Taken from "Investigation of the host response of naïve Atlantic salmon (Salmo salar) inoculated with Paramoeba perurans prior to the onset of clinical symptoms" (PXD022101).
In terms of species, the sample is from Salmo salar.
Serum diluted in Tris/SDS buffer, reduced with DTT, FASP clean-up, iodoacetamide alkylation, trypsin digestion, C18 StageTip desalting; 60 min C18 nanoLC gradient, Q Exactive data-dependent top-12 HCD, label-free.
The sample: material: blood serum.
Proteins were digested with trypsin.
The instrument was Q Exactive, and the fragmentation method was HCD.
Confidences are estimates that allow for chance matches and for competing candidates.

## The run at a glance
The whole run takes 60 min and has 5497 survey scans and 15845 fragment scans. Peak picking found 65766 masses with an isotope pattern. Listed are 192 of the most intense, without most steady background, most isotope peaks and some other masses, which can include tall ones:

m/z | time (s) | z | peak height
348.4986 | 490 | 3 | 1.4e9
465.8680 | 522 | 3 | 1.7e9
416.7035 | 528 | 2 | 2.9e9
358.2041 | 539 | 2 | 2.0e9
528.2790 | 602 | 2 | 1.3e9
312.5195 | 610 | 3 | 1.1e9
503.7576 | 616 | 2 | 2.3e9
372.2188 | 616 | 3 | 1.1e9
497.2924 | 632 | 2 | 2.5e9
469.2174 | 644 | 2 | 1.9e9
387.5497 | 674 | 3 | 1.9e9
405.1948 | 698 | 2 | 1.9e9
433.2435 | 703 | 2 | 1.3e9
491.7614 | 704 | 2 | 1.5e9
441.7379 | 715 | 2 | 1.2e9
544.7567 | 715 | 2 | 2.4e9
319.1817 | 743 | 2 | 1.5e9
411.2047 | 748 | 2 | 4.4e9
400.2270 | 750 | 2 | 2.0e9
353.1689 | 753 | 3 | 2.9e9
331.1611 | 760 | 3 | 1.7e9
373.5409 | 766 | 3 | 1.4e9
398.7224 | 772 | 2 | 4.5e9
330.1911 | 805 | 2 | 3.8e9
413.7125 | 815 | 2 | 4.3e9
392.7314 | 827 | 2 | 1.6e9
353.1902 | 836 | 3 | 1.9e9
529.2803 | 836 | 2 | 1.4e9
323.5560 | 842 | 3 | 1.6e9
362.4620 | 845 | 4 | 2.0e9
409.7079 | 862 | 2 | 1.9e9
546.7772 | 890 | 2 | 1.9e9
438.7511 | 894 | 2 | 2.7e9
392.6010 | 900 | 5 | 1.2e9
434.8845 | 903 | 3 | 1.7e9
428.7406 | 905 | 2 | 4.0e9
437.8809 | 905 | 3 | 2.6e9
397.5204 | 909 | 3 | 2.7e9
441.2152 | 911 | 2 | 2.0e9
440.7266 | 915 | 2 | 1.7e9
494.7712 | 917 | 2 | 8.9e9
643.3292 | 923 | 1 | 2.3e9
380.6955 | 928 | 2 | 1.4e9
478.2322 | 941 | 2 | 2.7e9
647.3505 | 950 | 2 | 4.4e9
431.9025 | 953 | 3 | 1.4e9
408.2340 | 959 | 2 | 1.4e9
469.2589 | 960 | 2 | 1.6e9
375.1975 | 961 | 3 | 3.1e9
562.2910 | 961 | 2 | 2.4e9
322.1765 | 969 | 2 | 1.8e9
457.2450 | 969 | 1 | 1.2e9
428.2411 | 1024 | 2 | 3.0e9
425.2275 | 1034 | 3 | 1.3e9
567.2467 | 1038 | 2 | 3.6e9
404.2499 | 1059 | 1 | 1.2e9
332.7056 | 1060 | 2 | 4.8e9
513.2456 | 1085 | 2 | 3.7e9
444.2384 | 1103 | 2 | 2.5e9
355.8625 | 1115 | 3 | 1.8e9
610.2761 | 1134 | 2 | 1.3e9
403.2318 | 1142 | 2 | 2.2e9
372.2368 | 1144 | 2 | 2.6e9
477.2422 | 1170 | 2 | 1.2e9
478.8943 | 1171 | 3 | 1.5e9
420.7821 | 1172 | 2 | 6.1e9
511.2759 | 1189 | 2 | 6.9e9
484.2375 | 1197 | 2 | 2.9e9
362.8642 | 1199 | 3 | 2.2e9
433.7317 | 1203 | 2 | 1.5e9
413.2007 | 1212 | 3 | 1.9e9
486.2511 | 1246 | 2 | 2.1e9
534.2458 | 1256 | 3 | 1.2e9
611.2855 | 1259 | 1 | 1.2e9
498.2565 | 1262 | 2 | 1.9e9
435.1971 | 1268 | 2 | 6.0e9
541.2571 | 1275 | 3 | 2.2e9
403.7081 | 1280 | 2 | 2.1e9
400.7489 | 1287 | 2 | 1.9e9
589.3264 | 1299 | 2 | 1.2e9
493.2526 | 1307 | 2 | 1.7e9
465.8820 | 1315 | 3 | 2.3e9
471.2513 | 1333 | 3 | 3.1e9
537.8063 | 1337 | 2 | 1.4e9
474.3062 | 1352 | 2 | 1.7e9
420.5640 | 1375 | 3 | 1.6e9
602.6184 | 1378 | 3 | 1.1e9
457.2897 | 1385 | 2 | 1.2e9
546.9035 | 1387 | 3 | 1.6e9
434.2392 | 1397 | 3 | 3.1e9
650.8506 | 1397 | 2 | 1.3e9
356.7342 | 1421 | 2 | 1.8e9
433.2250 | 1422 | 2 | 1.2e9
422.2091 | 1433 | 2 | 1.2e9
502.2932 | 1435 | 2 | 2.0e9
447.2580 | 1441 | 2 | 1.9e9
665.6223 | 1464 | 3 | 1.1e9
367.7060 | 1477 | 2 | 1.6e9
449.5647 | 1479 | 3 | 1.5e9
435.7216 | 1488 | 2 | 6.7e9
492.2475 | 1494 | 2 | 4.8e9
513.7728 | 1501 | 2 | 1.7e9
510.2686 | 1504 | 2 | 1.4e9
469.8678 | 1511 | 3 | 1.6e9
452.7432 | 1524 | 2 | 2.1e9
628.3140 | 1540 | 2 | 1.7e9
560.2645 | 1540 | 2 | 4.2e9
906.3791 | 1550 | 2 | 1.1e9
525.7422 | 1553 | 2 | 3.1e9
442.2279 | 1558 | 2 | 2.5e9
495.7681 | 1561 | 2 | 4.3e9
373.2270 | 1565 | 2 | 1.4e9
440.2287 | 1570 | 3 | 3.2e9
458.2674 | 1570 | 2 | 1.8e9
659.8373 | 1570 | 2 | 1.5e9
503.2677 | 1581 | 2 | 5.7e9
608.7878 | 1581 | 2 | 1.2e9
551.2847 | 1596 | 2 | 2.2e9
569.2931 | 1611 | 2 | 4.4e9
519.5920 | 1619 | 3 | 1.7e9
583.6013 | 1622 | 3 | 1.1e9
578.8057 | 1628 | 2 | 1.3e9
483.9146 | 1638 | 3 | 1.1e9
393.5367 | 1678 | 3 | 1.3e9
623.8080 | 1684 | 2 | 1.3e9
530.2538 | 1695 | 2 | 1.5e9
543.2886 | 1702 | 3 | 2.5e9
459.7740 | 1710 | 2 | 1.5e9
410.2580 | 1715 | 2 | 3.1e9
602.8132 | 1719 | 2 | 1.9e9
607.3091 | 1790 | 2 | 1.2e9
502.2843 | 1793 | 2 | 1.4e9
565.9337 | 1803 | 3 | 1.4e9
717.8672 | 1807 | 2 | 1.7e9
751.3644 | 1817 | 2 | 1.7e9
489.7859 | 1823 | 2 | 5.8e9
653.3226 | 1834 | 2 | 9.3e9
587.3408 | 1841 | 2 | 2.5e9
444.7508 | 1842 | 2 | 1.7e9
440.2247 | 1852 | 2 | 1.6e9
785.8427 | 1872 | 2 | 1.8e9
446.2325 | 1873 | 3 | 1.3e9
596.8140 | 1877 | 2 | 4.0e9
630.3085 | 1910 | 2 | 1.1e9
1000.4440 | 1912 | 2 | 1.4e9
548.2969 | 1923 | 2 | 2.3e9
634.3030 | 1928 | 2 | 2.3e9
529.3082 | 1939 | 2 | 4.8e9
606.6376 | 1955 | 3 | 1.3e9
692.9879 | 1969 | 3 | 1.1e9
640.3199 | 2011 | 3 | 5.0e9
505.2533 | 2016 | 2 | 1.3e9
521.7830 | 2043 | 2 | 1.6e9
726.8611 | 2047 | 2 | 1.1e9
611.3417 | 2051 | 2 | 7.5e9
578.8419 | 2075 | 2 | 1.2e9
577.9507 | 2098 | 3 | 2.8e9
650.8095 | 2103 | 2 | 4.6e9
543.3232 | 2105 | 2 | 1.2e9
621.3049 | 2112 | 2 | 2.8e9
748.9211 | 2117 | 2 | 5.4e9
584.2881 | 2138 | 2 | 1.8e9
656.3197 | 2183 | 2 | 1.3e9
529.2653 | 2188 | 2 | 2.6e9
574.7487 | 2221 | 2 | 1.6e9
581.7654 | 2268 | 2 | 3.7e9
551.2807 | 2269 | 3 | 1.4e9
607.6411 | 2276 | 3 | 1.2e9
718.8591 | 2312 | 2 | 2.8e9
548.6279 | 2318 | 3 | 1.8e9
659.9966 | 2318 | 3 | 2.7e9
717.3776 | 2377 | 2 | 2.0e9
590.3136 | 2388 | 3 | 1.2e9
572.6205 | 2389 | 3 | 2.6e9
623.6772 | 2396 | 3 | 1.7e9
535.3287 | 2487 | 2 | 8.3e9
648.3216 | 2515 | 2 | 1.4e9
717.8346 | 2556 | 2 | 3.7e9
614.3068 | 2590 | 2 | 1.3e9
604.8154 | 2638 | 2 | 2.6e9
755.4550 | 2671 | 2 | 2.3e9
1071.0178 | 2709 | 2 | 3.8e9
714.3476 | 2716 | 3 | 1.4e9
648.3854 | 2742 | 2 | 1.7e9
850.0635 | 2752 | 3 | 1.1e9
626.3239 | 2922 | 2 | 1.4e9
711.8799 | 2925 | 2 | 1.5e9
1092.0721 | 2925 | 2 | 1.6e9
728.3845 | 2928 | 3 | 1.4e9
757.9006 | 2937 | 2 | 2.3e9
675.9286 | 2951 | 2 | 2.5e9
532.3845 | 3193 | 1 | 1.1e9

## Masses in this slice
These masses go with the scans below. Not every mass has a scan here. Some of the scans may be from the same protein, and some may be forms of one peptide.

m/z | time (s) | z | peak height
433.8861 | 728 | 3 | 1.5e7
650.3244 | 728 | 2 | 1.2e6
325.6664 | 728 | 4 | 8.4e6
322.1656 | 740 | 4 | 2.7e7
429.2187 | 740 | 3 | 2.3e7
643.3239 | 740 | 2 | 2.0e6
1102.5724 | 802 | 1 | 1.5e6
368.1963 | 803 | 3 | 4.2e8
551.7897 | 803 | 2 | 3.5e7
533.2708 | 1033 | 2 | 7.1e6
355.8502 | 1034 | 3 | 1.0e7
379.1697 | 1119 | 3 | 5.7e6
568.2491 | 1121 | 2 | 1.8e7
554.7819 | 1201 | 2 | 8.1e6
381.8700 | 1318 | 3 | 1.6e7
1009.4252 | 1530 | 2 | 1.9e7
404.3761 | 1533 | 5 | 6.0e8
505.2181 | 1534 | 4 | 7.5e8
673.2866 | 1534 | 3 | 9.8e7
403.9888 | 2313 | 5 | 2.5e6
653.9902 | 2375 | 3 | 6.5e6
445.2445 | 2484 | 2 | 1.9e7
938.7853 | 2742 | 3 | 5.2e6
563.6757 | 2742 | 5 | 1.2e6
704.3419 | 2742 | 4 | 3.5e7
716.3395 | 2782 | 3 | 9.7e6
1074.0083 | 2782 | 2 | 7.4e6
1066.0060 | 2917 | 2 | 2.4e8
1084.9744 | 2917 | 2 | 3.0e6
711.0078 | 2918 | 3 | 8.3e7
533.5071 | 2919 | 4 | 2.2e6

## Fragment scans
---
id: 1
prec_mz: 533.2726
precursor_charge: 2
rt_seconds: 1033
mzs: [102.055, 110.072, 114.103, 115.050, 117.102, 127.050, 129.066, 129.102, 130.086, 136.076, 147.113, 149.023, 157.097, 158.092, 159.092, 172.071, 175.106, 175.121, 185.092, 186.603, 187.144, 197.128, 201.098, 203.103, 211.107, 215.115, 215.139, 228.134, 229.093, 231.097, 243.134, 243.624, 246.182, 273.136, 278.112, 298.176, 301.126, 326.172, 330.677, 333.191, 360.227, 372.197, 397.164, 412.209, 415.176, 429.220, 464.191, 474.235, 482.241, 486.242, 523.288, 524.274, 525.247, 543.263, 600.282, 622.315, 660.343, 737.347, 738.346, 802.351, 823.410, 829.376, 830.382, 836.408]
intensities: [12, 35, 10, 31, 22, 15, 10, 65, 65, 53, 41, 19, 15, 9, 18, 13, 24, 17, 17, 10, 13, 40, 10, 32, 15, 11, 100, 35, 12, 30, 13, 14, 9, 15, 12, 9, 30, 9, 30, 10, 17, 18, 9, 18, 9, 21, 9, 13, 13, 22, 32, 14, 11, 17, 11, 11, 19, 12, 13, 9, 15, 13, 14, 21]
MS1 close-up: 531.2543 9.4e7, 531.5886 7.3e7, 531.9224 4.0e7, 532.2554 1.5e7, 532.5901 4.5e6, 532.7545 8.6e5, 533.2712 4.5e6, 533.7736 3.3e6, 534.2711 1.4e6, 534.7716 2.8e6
Annotation: [(147.11, "y1 +K"), (246.18, "y2 +V"), (360.23, "y3 +N"), (523.29, "y4 +Y"), (660.34, "y5 +H"), (330.68, "y5^2"), (823.41, "y6 +Y"), (412.21, "y6^2"), (243.13, "b2 +EI"), (129.10, "y1-H2O"), (130.09, "y1-NH3"), (525.25, "b4-H2O"), (802.35, "b6-H2O"), (102.06, "a1"), (215.14, "a2"), (464.19, "internal-YHY"), (110.07, "immonium H"), (136.08, "immonium Y")]
Hits:
1) EIYHYNVK	confident, 99%

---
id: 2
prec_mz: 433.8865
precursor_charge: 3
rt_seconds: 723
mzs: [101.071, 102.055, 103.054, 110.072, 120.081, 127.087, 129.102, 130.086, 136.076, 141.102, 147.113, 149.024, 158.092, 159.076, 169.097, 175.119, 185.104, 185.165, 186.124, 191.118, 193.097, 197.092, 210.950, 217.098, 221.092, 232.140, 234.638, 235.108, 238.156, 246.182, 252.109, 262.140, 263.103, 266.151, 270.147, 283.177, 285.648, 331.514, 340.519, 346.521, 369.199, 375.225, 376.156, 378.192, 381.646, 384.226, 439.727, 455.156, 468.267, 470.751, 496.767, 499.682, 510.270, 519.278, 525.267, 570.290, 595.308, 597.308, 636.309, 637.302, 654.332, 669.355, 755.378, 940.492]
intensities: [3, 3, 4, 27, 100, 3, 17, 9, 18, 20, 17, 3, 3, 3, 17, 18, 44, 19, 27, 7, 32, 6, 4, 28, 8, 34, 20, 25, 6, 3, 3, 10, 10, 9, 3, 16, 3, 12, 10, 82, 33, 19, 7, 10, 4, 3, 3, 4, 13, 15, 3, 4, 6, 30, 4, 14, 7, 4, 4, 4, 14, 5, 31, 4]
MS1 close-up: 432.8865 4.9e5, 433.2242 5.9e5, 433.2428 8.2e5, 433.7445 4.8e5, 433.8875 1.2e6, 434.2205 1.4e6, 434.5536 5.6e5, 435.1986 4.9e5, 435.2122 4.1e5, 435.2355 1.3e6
Annotation: [(175.12, "y1 +R"), (232.14, "y2 +G"), (369.20, "y3 +H"), (185.10, "y3^2"), (468.27, "y4 +V"), (234.64, "y4^2"), (597.31, "y5 +E"), (654.33, "y6 +G"), (755.38, "y7 +T"), (378.19, "y7^2"), (940.49, "y8 +K[+57.0215]"), (470.75, "y8^2"), (519.28, "y9^2 +P"), (346.52, "y9^3"), (263.10, "b2 +FD"), (158.09, "y1-NH3"), (637.30, "y6-NH3"), (510.27, "y9-H2O^2"), (235.11, "a2"), (159.08, "internal-TG"), (283.18, "internal-PK[+57.0215]"), (384.23, "internal-PK[+57.0215]T"), (570.29, "internal-PK[+57.0215]TGE"), (669.36, "internal-PK[+57.0215]TGEV"), (102.06, "immonium E"), (110.07, "immonium H"), (120.08, "immonium F")]
Hits:
1) FDPK[+57.0215]TGEVHGR	probable, 90%

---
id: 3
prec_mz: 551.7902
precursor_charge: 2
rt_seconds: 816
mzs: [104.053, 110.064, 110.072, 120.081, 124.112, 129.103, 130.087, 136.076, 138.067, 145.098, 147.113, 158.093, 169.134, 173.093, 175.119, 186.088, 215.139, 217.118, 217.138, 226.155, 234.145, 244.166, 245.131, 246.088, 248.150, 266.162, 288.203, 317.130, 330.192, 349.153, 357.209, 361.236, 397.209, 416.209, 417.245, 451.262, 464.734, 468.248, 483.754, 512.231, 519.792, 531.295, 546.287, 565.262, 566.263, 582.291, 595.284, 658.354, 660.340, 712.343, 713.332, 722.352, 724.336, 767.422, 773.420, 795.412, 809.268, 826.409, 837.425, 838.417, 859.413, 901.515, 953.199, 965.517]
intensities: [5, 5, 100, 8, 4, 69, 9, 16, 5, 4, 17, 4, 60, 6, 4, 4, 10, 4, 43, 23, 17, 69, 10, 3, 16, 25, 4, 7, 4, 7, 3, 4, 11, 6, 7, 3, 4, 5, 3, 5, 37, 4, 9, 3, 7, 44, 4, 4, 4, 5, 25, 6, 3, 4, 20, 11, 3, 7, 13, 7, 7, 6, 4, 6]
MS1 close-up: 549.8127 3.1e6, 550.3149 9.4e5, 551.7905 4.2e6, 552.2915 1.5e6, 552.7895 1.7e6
Annotation: [(147.11, "y1 +K"), (244.17, "y2 +P"), (724.34, "y6"), (837.43, "y7 +L"), (965.52, "y8 +K"), (266.16, "b2 +HK"), (712.34, "b6"), (859.41, "b7 +F"), (129.10, "y1-H2O"), (130.09, "y1-NH3"), (226.16, "y2-H2O"), (531.30, "y5-CH4SO"), (660.34, "y6-CH4SO"), (773.42, "y7-CH4SO"), (901.52, "y8-CH4SO"), (248.15, "b2-H2O"), (361.24, "b3-H2O"), (795.41, "b7-CH4SO"), (519.79, "p-CH4SO^2"), (104.05, "immonium M"), (110.07, "immonium H"), (120.08, "immonium F")]
Hits:
1) HKLEM[+15.9949]GFPK	confident, 99%

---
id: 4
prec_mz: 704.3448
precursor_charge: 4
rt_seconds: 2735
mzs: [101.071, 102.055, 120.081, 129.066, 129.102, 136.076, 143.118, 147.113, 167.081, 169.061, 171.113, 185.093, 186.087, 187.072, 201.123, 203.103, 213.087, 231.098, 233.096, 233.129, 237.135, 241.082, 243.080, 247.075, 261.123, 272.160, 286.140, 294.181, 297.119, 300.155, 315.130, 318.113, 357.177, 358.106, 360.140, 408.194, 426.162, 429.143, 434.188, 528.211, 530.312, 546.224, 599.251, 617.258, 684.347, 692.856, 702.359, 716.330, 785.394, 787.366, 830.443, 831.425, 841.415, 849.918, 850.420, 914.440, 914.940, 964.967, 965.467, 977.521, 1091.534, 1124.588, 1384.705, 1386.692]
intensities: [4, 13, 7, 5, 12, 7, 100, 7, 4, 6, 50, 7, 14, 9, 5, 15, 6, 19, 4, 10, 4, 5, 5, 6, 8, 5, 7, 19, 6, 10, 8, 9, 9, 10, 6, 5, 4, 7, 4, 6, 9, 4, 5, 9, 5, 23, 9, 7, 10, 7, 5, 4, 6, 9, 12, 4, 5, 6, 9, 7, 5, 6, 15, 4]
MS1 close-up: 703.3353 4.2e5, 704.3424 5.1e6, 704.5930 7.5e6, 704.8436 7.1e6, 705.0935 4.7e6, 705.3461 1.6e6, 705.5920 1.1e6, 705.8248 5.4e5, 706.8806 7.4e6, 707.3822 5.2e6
Annotation: [(147.11, "y1 +K"), (294.18, "y2 +F"), (530.31, "y4 +HV"), (702.36, "y6 +GD"), (977.52, "y8 +FK"), (1124.59, "y9 +F"), (1384.71, "y11 +PY"), (692.86, "y11^2"), (785.39, "y13^2 +GQ"), (849.92, "y14^2 +E"), (914.44, "y15^2 +E"), (964.97, "y16^2 +T"), (171.11, "b2 +GL"), (300.16, "b3 +E"), (546.22, "b5 +MD"), (617.26, "b6 +A"), (716.33, "b7 +V"), (787.37, "b8 +A"), (129.10, "y1-H2O"), (684.35, "y6-H2O"), (528.21, "b5-H2O"), (599.25, "b6-H2O"), (143.12, "a2"), (272.16, "a3"), (186.09, "internal-GQ"), (187.07, "internal-DA"), (201.12, "internal-VT"), (203.10, "internal-TE-CO"), (213.09, "internal-TE-H2O"), (231.10, "internal-TE"), (233.13, "internal-PY-CO"), (237.14, "internal-HV"), (247.08, "internal-MD"), (261.12, "internal-PY"), (286.14, "internal-DAV"), (297.12, "internal-EGQ-H2O"), (315.13, "internal-EGQ"), (318.11, "internal-MDA"), (357.18, "internal-DAVA"), (360.14, "internal-TEE"), (408.19, "internal-PYF"), (101.07, "immonium Q"), (102.06, "immonium E"), (120.08, "immonium F"), (136.08, "immonium Y"), (850.42, "y14^2 13C"), (914.94, "y15^2 13C"), (965.47, "y16^2 13C")]
Hits:
1) GLEMDAVAVTEEGQPYFFKGDHVFK	confident, 99%

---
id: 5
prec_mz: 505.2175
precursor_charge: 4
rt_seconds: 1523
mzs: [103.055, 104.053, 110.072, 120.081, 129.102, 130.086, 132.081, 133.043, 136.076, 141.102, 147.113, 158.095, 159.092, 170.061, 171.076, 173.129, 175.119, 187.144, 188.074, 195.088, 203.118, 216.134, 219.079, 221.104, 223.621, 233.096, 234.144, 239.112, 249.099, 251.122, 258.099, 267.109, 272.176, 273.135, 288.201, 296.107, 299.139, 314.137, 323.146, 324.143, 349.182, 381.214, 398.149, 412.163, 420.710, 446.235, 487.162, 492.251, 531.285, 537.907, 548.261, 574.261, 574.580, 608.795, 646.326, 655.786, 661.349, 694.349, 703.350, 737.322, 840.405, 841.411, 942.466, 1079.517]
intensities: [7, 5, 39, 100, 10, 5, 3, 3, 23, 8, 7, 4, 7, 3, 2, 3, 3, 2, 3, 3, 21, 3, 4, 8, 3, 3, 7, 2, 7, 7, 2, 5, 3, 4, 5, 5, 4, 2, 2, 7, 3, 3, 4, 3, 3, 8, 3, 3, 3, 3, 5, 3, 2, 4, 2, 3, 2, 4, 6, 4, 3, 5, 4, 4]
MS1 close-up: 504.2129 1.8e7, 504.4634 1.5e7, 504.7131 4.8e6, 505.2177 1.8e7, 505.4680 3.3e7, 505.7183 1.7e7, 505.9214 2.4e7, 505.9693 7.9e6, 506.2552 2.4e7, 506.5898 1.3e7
Annotation: [(147.11, "y1 +K"), (234.14, "y2 +S"), (381.21, "y3 +F"), (646.33, "y5 +HQ"), (703.35, "y6 +G"), (840.41, "y7 +H"), (420.71, "y7^2"), (574.26, "y9^2 +C[+57.0215]F"), (655.79, "y10^2 +Y"), (737.32, "y11^2 +Y"), (129.10, "y1-H2O"), (130.09, "y1-NH3"), (216.13, "y2-H2O"), (492.25, "y4-NH3"), (251.12, "a2"), (195.09, "internal-HG"), (239.11, "internal-EH-CO"), (249.10, "internal-EH-H2O"), (267.11, "internal-EH"), (323.15, "internal-GHQ"), (398.15, "internal-MEH"), (487.16, "internal-YYC[+57.0215]"), (104.05, "immonium M"), (110.07, "immonium H"), (120.08, "immonium F"), (133.04, "immonium C(cam)"), (136.08, "immonium Y")]
Hits:
1) FMEHYYC[+57.0215]FHGHQFSK	confident, 99%

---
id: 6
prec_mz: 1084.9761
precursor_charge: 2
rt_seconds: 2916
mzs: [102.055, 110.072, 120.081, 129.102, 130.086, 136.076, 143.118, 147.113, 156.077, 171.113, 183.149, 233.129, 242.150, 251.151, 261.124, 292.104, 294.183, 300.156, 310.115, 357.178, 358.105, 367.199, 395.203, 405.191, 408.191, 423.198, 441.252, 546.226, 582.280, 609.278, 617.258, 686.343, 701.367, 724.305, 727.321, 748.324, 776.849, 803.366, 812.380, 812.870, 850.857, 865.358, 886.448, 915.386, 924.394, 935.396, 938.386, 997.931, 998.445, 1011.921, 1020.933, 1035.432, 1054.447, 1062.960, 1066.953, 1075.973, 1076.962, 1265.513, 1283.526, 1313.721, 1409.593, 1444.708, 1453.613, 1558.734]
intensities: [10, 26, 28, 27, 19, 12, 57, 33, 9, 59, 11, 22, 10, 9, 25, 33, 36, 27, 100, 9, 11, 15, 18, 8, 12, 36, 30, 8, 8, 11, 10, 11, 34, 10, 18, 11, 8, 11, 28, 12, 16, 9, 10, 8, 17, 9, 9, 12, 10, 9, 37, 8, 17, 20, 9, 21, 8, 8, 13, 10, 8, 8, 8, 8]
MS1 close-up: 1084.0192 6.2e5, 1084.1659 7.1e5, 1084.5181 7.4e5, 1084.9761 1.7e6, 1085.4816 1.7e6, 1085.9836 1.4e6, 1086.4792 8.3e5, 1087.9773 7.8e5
Compared with scan 4, the neutral mass is about 645.41 Da lighter. Recurring here: that scan's b2, b3, b5, b6, y1 and y2.
Annotation: [(147.11, "y1 +K"), (294.18, "y2 +F"), (441.25, "y3 +F"), (701.37, "y5 +PY"), (1453.61, "y12"), (727.32, "y12^2"), (776.85, "y13^2 +V"), (812.38, "y14^2 +A"), (935.40, "y16^2 +MD"), (171.11, "b2 +GL"), (300.16, "b3 +E"), (546.23, "b5 +MD"), (617.26, "b6 +A"), (886.45, "b9 +VAV"), (1283.53, "b12 +TE[+37.9469]E"), (129.10, "y1-H2O"), (130.09, "y1-NH3"), (803.37, "y14-H2O^2"), (1265.51, "b12-H2O"), (143.12, "a2"), (1075.97, "p-H2O^2"), (233.13, "internal-PY-CO"), (242.15, "internal-AVA"), (261.12, "internal-PY"), (357.18, "internal-DAVA"), (408.19, "internal-PYF"), (102.06, "immonium E"), (120.08, "immonium F"), (136.08, "immonium Y")]
Hits:
1) GLEMDAVAVTEEGQPYFFK + a calcium ion in place of two protons (+37.947 Da) (site open)	probable, 90%

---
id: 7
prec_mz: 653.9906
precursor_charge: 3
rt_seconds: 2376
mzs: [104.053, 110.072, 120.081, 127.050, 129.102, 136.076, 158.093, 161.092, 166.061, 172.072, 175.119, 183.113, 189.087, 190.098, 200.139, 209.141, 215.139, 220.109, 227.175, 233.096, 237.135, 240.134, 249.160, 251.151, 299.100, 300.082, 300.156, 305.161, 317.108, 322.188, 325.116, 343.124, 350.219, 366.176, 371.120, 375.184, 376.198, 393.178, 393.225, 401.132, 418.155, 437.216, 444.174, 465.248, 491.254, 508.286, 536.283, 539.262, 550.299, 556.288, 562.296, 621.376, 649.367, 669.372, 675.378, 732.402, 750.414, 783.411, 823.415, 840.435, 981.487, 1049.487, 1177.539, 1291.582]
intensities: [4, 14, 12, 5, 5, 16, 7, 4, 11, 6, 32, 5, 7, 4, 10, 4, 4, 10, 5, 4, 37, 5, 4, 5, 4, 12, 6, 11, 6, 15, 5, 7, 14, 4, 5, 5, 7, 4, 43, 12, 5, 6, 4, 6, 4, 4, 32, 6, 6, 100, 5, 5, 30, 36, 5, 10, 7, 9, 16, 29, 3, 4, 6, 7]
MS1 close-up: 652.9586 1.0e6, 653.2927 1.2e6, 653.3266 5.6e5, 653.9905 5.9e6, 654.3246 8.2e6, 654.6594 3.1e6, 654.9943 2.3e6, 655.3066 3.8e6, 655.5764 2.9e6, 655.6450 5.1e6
Annotation: [(175.12, "y1 +R"), (322.19, "y2 +F"), (393.23, "y3 +A"), (556.29, "y4 +Y"), (669.37, "y5 +I"), (783.41, "y6 +N"), (840.44, "y7 +G"), (237.14, "b2 +VH"), (350.22, "b3 +L"), (465.25, "b4 +D"), (536.28, "b5 +A"), (649.37, "b6 +I"), (750.41, "b7 +T"), (1049.49, "b10 +SD[-18.0106]D"), (1177.54, "b12 +AG"), (1291.58, "b13 +N"), (158.09, "y1-NH3"), (305.16, "y2-NH3"), (376.20, "y3-NH3"), (539.26, "y4-NH3"), (823.42, "y7-NH3"), (732.40, "b7-H2O"), (209.14, "a2"), (508.29, "a5"), (621.38, "a6"), (161.09, "internal-TS-CO"), (172.07, "internal-GN"), (189.09, "internal-TS"), (215.14, "internal-IT"), (251.15, "internal-HL"), (300.08, "internal-SD[-18.0106]D"), (300.16, "internal-LDA"), (366.18, "internal-HLD"), (371.12, "internal-SD[-18.0106]DA"), (401.13, "internal-TSD[-18.0106]D"), (437.22, "internal-HLDA"), (110.07, "immonium H"), (120.08, "immonium F"), (136.08, "immonium Y")]
Hits:
1) VHLDAITSD[-18.0106]DAGNIYAFR	unlikely, 35%
2) VHLDAITSDD[-18.0106]AGNIYAFR	unlikely, 35%
3) VHLDAITS[-18.0106]DDAGNIYAFR	unlikely, 15%

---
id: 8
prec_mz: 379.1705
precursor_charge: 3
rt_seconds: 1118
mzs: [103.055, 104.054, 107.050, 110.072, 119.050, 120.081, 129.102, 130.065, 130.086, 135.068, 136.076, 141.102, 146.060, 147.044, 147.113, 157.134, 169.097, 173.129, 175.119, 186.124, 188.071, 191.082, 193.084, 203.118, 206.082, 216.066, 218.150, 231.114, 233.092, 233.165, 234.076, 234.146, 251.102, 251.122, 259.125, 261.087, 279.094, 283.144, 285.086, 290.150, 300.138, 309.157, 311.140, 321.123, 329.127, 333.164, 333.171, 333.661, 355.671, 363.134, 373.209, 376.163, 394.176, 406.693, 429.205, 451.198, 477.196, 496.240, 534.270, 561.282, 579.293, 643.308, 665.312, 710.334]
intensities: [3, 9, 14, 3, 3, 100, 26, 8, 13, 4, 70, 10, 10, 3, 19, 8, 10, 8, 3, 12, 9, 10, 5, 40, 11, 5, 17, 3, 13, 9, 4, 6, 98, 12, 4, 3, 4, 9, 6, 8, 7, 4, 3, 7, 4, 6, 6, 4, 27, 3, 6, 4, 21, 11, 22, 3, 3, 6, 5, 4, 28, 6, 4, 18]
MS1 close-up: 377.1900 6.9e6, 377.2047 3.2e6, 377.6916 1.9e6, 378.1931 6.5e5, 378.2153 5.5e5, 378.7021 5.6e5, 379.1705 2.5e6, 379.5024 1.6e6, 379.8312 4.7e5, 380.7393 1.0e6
Annotation: [(147.11, "y1 +K"), (234.15, "y2 +S"), (394.18, "y3 +C[+57.0215]"), (579.29, "y4 +K[+57.0215]"), (290.15, "y4^2"), (710.33, "y5 +M"), (355.67, "y5^2"), (429.21, "y6^2 +F"), (129.10, "y1-H2O"), (130.09, "y1-NH3"), (376.16, "y3-H2O"), (561.28, "y4-H2O"), (261.09, "b2-H2O"), (251.10, "a2"), (283.14, "internal-YF-CO"), (311.14, "internal-YF"), (477.20, "internal-MK[+57.0215]C[+57.0215]"), (104.05, "immonium M"), (120.08, "immonium F"), (136.08, "immonium Y")]
Hits:
1) DYFMK[+57.0215]C[+57.0215]SK	probable, 90%

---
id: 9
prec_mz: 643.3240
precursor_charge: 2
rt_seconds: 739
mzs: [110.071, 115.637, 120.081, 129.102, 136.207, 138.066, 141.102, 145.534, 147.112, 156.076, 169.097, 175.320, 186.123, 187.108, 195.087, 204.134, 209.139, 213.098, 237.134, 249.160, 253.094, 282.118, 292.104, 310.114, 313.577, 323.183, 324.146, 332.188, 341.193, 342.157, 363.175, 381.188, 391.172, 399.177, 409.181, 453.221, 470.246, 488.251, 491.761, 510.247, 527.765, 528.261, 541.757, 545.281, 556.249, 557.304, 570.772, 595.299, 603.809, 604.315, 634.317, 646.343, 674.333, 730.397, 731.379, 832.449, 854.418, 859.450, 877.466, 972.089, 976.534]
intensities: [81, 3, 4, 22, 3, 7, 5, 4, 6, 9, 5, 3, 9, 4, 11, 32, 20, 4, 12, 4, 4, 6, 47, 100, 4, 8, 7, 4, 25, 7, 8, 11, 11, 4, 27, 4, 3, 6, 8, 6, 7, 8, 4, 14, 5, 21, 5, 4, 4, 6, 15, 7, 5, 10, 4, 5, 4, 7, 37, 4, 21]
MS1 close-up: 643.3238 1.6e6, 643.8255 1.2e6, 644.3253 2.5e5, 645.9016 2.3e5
Annotation: [(147.11, "y1 +K"), (204.13, "y2 +G"), (341.19, "y3 +H"), (545.28, "y5 +GF"), (730.40, "y6 +K[+57.0215]"), (877.47, "y7 +F"), (976.53, "y8 +V"), (557.30, "y9^2 +H"), (310.11, "b3 +GDH"), (409.18, "b4 +V"), (556.25, "b5 +F"), (541.76, "b9^2"), (129.10, "y1-H2O"), (186.12, "y2-H2O"), (187.11, "y2-NH3"), (323.18, "y3-H2O"), (470.25, "y4-H2O"), (292.10, "b3-H2O"), (391.17, "b4-H2O"), (282.12, "a3"), (381.19, "a4"), (634.32, "p-H2O^2"), (195.09, "internal-HG"), (209.14, "internal-HV-CO"), (237.13, "internal-HV"), (253.09, "internal-DH"), (342.16, "internal-GFH"), (399.18, "internal-GFHG"), (110.07, "immonium H"), (120.08, "immonium F")]
Hits:
1) GDHVFK[+57.0215]GFHGK	likely, 75%

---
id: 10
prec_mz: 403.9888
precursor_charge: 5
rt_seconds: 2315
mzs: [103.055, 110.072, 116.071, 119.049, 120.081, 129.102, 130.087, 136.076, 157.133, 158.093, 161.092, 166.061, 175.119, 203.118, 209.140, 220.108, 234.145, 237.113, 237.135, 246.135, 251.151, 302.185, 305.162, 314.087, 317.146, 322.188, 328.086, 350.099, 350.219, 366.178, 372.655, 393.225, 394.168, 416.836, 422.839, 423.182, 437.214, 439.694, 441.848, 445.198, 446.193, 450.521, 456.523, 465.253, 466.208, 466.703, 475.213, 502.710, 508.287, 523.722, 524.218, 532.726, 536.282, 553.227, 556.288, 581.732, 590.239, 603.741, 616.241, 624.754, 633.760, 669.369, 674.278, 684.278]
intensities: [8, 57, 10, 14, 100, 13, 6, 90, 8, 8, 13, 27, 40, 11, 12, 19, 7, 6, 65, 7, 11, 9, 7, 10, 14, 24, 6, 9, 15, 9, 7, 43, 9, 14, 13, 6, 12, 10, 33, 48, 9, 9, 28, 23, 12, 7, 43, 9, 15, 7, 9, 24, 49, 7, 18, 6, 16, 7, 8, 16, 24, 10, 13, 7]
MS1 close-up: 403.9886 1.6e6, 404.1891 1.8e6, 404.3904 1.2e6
Annotation: [(175.12, "y1 +R"), (322.19, "y2 +F"), (393.23, "y3 +A"), (556.29, "y4 +Y"), (669.37, "y5 +I"), (532.73, "y9^2"), (590.24, "y10^2 +D"), (633.76, "y11^2 +S"), (684.28, "y12^2 +T"), (237.14, "b2 +VH"), (350.22, "b3 +L"), (536.28, "b5 +DA"), (553.23, "b10^2"), (674.28, "b13^2 +AGN"), (158.09, "y1-NH3"), (305.16, "y2-NH3"), (523.72, "y9-H2O^2"), (524.22, "y9-NH3^2"), (581.73, "y10-NH3^2"), (624.75, "y11-H2O^2"), (209.14, "a2"), (508.29, "a5"), (251.15, "internal-HL"), (366.18, "internal-HLD"), (437.21, "internal-HLDA"), (110.07, "immonium H"), (120.08, "immonium F"), (136.08, "immonium Y")]
Hits:
1) VHLDAITSDDAGNIYAFR, carrying a calcium ion in place of two protons (+37.947 Da) at an undetermined site	probable, 90%

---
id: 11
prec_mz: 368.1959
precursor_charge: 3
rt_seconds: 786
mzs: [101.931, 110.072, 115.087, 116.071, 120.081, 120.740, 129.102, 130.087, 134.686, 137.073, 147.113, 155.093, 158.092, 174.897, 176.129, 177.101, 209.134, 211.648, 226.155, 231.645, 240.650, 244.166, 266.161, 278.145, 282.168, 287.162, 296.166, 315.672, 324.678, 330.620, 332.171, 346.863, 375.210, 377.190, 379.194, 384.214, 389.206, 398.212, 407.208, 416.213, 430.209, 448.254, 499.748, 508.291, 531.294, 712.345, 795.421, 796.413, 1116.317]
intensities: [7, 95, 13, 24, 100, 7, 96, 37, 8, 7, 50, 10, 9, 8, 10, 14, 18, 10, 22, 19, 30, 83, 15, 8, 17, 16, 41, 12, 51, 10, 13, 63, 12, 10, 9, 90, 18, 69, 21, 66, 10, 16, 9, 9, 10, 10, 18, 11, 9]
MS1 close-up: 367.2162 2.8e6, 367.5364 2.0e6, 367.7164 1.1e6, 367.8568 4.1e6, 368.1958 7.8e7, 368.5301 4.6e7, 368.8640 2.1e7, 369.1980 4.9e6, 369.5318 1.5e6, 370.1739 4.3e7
The same neutral mass as scan 3, at another charge and at about the same time. Shared peaks include that scan's b2, b6, y1 and y2.
Annotation: [(147.11, "y1 +K"), (244.17, "y2 +P"), (448.25, "y4 +GF"), (266.16, "b2 +HK"), (508.29, "b4 +LE"), (712.35, "b6 +M[+15.9949]G"), (430.21, "b7^2 +F"), (129.10, "y1-H2O"), (130.09, "y1-NH3"), (226.16, "y2-H2O"), (531.29, "y5-CH4SO"), (346.86, "p-CH4SO^3"), (110.07, "immonium H"), (120.08, "immonium F")]
Hits:
1) HKLEM[+15.9949]GFPK	confident, 99%

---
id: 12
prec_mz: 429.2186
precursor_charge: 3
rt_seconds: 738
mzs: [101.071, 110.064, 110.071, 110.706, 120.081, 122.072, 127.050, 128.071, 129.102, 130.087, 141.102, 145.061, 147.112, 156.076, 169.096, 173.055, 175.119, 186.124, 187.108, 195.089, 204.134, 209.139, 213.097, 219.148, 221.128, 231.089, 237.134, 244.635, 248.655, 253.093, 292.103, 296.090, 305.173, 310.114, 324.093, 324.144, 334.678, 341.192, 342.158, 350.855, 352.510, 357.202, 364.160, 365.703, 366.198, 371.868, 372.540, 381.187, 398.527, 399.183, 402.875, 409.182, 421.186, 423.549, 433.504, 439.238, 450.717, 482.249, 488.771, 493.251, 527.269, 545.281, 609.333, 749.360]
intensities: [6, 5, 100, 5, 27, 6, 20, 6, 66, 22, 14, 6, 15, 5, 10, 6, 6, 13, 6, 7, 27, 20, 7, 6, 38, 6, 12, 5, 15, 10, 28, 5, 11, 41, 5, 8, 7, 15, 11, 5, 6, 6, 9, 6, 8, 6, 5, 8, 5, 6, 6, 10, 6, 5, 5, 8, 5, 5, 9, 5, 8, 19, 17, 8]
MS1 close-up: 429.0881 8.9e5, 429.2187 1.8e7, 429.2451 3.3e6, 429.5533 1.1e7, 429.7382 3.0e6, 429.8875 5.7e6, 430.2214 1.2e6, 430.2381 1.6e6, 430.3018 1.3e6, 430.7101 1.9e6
Annotation: [(147.11, "y1 +K"), (204.13, "y2 +G"), (341.19, "y3 +H"), (244.64, "y4^2 +F"), (545.28, "y5 +G"), (365.70, "y6^2 +K[+57.0215]"), (439.24, "y7^2 +F"), (488.77, "y8^2 +V"), (371.87, "y9^3 +H"), (173.06, "b2 +GD"), (310.11, "b3 +H"), (409.18, "b4 +V"), (129.10, "y1-H2O"), (130.09, "y1-NH3"), (186.12, "y2-H2O"), (187.11, "y2-NH3"), (292.10, "b3-H2O"), (145.06, "a2"), (381.19, "a4"), (423.55, "p-NH3^3"), (195.09, "internal-HG"), (209.14, "internal-HV-CO"), (237.13, "internal-HV"), (253.09, "internal-DH"), (342.16, "internal-GFH"), (527.27, "internal-K[+57.0215]GFH"), (110.07, "immonium H"), (120.08, "immonium F")]
Hits:
1) GDHVFK[+57.0215]GFHGK	probable, 90%

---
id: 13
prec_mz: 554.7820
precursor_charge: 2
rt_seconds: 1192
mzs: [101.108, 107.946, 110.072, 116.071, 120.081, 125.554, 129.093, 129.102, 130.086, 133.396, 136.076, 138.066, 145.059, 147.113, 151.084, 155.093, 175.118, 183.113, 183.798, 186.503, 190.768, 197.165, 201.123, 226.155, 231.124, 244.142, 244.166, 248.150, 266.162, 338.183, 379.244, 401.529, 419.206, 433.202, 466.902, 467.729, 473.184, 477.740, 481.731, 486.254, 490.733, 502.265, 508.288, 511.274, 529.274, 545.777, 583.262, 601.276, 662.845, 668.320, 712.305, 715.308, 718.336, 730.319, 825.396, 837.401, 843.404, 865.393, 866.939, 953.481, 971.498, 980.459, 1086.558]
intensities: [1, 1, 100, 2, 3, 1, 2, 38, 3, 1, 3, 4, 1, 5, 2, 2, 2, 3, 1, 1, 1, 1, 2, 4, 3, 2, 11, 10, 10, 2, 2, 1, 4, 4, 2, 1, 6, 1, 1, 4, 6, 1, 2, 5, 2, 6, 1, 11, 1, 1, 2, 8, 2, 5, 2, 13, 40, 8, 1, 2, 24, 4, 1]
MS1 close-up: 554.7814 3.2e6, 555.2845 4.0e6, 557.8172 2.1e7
Annotation: none
Hits: unassigned

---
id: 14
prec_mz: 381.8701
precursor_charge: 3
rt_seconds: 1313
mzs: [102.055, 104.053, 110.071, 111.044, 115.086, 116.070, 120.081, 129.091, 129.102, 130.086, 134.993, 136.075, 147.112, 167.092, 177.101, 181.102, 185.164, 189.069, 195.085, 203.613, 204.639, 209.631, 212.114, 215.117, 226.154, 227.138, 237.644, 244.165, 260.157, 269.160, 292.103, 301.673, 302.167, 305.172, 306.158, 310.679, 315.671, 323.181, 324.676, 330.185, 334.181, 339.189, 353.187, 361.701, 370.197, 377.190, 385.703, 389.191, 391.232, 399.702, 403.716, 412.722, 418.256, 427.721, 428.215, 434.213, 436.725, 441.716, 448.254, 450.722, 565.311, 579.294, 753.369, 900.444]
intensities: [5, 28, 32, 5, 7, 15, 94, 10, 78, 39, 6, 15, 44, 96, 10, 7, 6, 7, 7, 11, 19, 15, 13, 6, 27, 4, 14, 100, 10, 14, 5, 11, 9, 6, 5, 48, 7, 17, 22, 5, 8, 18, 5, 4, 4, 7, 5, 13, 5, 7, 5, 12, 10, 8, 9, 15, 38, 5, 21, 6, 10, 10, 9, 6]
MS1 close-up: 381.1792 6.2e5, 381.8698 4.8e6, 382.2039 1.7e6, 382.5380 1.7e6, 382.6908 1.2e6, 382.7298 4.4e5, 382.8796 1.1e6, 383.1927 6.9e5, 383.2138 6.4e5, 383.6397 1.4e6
Annotation: [(147.11, "y1 +K"), (244.17, "y2 +P"), (391.23, "y3 +F"), (448.25, "y4 +G"), (579.29, "y5 +M"), (323.18, "b2 +H[+57.0215]K"), (565.31, "b4 +LE"), (753.37, "b6 +MG"), (377.19, "b6^2"), (900.44, "b7 +F"), (450.72, "b7^2"), (129.10, "y1-H2O"), (130.09, "y1-NH3"), (226.15, "y2-H2O"), (227.14, "y2-NH3"), (305.17, "b2-H2O"), (306.16, "b2-NH3"), (418.26, "b3-H2O"), (209.63, "b3-H2O^2"), (441.72, "b7-H2O^2"), (167.09, "a1"), (189.07, "internal-MG"), (102.06, "immonium E"), (104.05, "immonium M"), (110.07, "immonium H"), (120.08, "immonium F")]
Hits:
1) H[+57.0215]KLEMGFPK	possible, 50%
2) HK[+57.0215]LEMGFPK	unlikely, 30%
3) [+57.0215]-HKLEMGFPK	unlikely, 10%

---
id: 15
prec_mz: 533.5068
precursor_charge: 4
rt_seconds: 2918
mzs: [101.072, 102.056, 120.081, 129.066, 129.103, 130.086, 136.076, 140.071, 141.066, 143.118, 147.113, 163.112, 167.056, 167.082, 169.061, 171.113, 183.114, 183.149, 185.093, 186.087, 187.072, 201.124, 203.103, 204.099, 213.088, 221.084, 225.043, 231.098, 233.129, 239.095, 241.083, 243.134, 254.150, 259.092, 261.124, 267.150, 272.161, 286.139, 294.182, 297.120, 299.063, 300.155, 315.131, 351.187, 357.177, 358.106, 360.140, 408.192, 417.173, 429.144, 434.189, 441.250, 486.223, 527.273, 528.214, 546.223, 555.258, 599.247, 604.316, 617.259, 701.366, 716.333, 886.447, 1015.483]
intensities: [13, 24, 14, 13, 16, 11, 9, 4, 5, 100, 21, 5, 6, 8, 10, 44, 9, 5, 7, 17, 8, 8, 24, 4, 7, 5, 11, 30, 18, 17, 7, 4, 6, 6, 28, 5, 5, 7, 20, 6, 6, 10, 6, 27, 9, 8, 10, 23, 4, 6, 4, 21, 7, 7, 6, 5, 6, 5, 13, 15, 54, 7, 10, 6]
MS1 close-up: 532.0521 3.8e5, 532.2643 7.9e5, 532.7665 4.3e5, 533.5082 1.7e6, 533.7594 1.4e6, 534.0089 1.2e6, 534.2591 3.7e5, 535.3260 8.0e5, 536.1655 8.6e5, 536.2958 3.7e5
Against scan 6, the neutral mass is about 37.94 Da lighter. Recurring here: that scan's b2, b3, b5, b6, y1, y2, y3 and y5.
Annotation: [(147.11, "y1 +K"), (294.18, "y2 +F"), (441.25, "y3 +F"), (604.32, "y4 +Y"), (701.37, "y5 +P"), (351.19, "y5^2"), (1015.48, "y8 +EGQ"), (171.11, "b2 +GL"), (300.16, "b3 +E"), (546.22, "b5 +MD"), (617.26, "b6 +A"), (716.33, "b7 +V"), (129.10, "y1-H2O"), (130.09, "y1-NH3"), (528.21, "b5-H2O"), (599.25, "b6-H2O"), (143.12, "a2"), (272.16, "a3"), (183.11, "internal-VT-H2O"), (186.09, "internal-GQ"), (187.07, "internal-DA"), (201.12, "internal-VT"), (203.10, "internal-TE-CO"), (213.09, "internal-TE-H2O"), (231.10, "internal-TE"), (233.13, "internal-PY-CO"), (241.08, "internal-EE-H2O"), (243.13, "internal-LE"), (259.09, "internal-EE"), (261.12, "internal-PY"), (286.14, "internal-DAV"), (297.12, "internal-EGQ-H2O"), (315.13, "internal-EGQ"), (357.18, "internal-DAVA"), (360.14, "internal-TEE"), (408.19, "internal-PYF"), (555.26, "internal-PYFF"), (101.07, "immonium Q"), (102.06, "immonium E"), (120.08, "immonium F"), (136.08, "immonium Y")]
Hits:
1) GLEMDAVAVTEEGQPYFFK	confident, 99%

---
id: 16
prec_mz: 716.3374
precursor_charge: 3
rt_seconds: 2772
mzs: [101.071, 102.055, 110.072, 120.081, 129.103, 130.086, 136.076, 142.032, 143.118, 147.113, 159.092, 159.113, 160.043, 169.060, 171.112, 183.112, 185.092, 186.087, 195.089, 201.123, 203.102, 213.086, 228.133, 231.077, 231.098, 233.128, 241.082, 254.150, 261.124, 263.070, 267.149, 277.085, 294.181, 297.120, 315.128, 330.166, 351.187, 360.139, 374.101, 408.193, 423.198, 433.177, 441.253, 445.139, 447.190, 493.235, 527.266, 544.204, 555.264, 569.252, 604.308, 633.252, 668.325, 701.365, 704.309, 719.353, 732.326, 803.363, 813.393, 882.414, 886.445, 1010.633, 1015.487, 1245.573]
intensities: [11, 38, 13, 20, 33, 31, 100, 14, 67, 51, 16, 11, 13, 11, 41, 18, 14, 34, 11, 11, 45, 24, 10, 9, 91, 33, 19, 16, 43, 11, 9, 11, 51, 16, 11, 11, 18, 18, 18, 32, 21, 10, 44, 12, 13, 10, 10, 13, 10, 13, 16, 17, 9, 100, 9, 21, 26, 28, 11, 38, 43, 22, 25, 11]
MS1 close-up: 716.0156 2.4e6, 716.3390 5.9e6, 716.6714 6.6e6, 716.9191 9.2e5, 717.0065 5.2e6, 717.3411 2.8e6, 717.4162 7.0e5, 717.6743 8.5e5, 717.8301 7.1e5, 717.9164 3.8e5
Against scan 15, the neutral mass is about 15.99 Da heavier. Shared peaks include that scan's b2, y1, y2, y3, y4, y5, y5^2 and y8. Moved by the same mass: that scan's b6 to 633.25, b7 to 732.33.
Annotation: [(147.11, "y1 +K"), (294.18, "y2 +F"), (441.25, "y3 +F"), (604.31, "y4 +Y"), (701.37, "y5 +P"), (351.19, "y5^2"), (886.45, "y7 +GQ"), (1015.49, "y8 +E"), (1245.57, "y10 +TE"), (171.11, "b2 +GL"), (447.19, "b4 +EM[+15.9949]"), (633.25, "b6 +DA"), (732.33, "b7 +V"), (803.36, "b8 +A"), (129.10, "y1-H2O"), (130.09, "y1-NH3"), (544.20, "b5-H2O"), (569.25, "b6-CH4SO"), (668.33, "b7-CH4SO"), (143.12, "a2"), (183.11, "internal-VT-H2O"), (186.09, "internal-GQ"), (201.12, "internal-VT"), (203.10, "internal-TE-CO"), (213.09, "internal-TE-H2O"), (231.10, "internal-TE"), (233.13, "internal-PY-CO"), (261.12, "internal-PY"), (263.07, "internal-M[+15.9949]D"), (277.09, "internal-EM[+15.9949]"), (297.12, "internal-EGQ-H2O"), (315.13, "internal-EGQ"), (330.17, "internal-VTE"), (360.14, "internal-TEE"), (408.19, "internal-PYF"), (433.18, "internal-M[+15.9949]DAV"), (555.26, "internal-PYFF"), (101.07, "immonium Q"), (102.06, "immonium E"), (120.08, "immonium F"), (136.08, "immonium Y")]
Hits:
1) GLEM[+15.9949]DAVAVTEEGQPYFFK	confident, 99%

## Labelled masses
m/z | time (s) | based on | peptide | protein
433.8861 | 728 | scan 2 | FDPK[+57.0215]TGEVHGR | hpxa
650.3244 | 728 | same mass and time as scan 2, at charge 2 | FDPK[+57.0215]TGEVHGR | hpxa
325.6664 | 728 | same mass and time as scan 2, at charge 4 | FDPK[+57.0215]TGEVHGR | hpxa
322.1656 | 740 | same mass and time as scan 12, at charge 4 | GDHVFK[+57.0215]GFHGK | hpxa
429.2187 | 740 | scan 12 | GDHVFK[+57.0215]GFHGK | hpxa
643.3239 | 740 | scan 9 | GDHVFK[+57.0215]GFHGK (uncertain) | hpxa, if the peptide is right
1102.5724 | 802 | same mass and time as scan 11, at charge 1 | HKLEM[+15.9949]GFPK | hpxa
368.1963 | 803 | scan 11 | HKLEM[+15.9949]GFPK | hpxa
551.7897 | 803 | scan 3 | HKLEM[+15.9949]GFPK | hpxa
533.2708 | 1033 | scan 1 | EIYHYNVK | hpxa
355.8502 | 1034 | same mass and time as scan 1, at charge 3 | EIYHYNVK | hpxa
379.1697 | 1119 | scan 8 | DYFMK[+57.0215]C[+57.0215]SK | hpxa
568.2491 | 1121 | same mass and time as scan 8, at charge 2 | DYFMK[+57.0215]C[+57.0215]SK | hpxa
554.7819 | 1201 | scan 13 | unknown | -
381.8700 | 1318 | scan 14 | H[+57.0215]KLEMGFPK (site uncertain) | hpxa
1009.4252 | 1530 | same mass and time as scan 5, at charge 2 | FMEHYYC[+57.0215]FHGHQFSK | hpxa
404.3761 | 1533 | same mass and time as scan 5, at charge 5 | FMEHYYC[+57.0215]FHGHQFSK | hpxa
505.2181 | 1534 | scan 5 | FMEHYYC[+57.0215]FHGHQFSK | hpxa
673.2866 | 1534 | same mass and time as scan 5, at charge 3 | FMEHYYC[+57.0215]FHGHQFSK | hpxa
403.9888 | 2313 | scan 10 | VHLDAITSDDAGNIYAFR with a calcium ion in place of two protons (+37.947 Da); the site is not settled | hpxa
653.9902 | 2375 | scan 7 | VHLDAITSD[-18.0106]DAGNIYAFR (site uncertain) | hpxa
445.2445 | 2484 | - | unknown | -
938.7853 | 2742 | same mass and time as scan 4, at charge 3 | GLEMDAVAVTEEGQPYFFKGDHVFK | hpxa
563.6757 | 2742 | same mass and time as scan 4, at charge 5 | GLEMDAVAVTEEGQPYFFKGDHVFK | hpxa
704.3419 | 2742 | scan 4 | GLEMDAVAVTEEGQPYFFKGDHVFK | hpxa
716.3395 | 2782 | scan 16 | GLEM[+15.9949]DAVAVTEEGQPYFFK | hpxa
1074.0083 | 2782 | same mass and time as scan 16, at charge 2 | GLEM[+15.9949]DAVAVTEEGQPYFFK | hpxa
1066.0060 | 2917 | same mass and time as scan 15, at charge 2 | GLEMDAVAVTEEGQPYFFK | hpxa
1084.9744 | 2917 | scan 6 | GLEMDAVAVTEEGQPYFFK with a calcium ion in place of two protons (+37.947 Da); the site is not settled | hpxa
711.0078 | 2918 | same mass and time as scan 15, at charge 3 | GLEMDAVAVTEEGQPYFFK | hpxa
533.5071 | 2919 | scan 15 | GLEMDAVAVTEEGQPYFFK | hpxa

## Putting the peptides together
- Scans 1, 2, 3, 4, 5, 6, 7, 8, 10, 11, 12, 14, 15 and 16: 9 peptides of Hemopexin (hpxa, A0A1S3PQV6). These scans cover residues 54-83, 135-143, 179-186, 207-232, 239-246 and 262-279 of its 448 residues. Scan 9 may belong here too.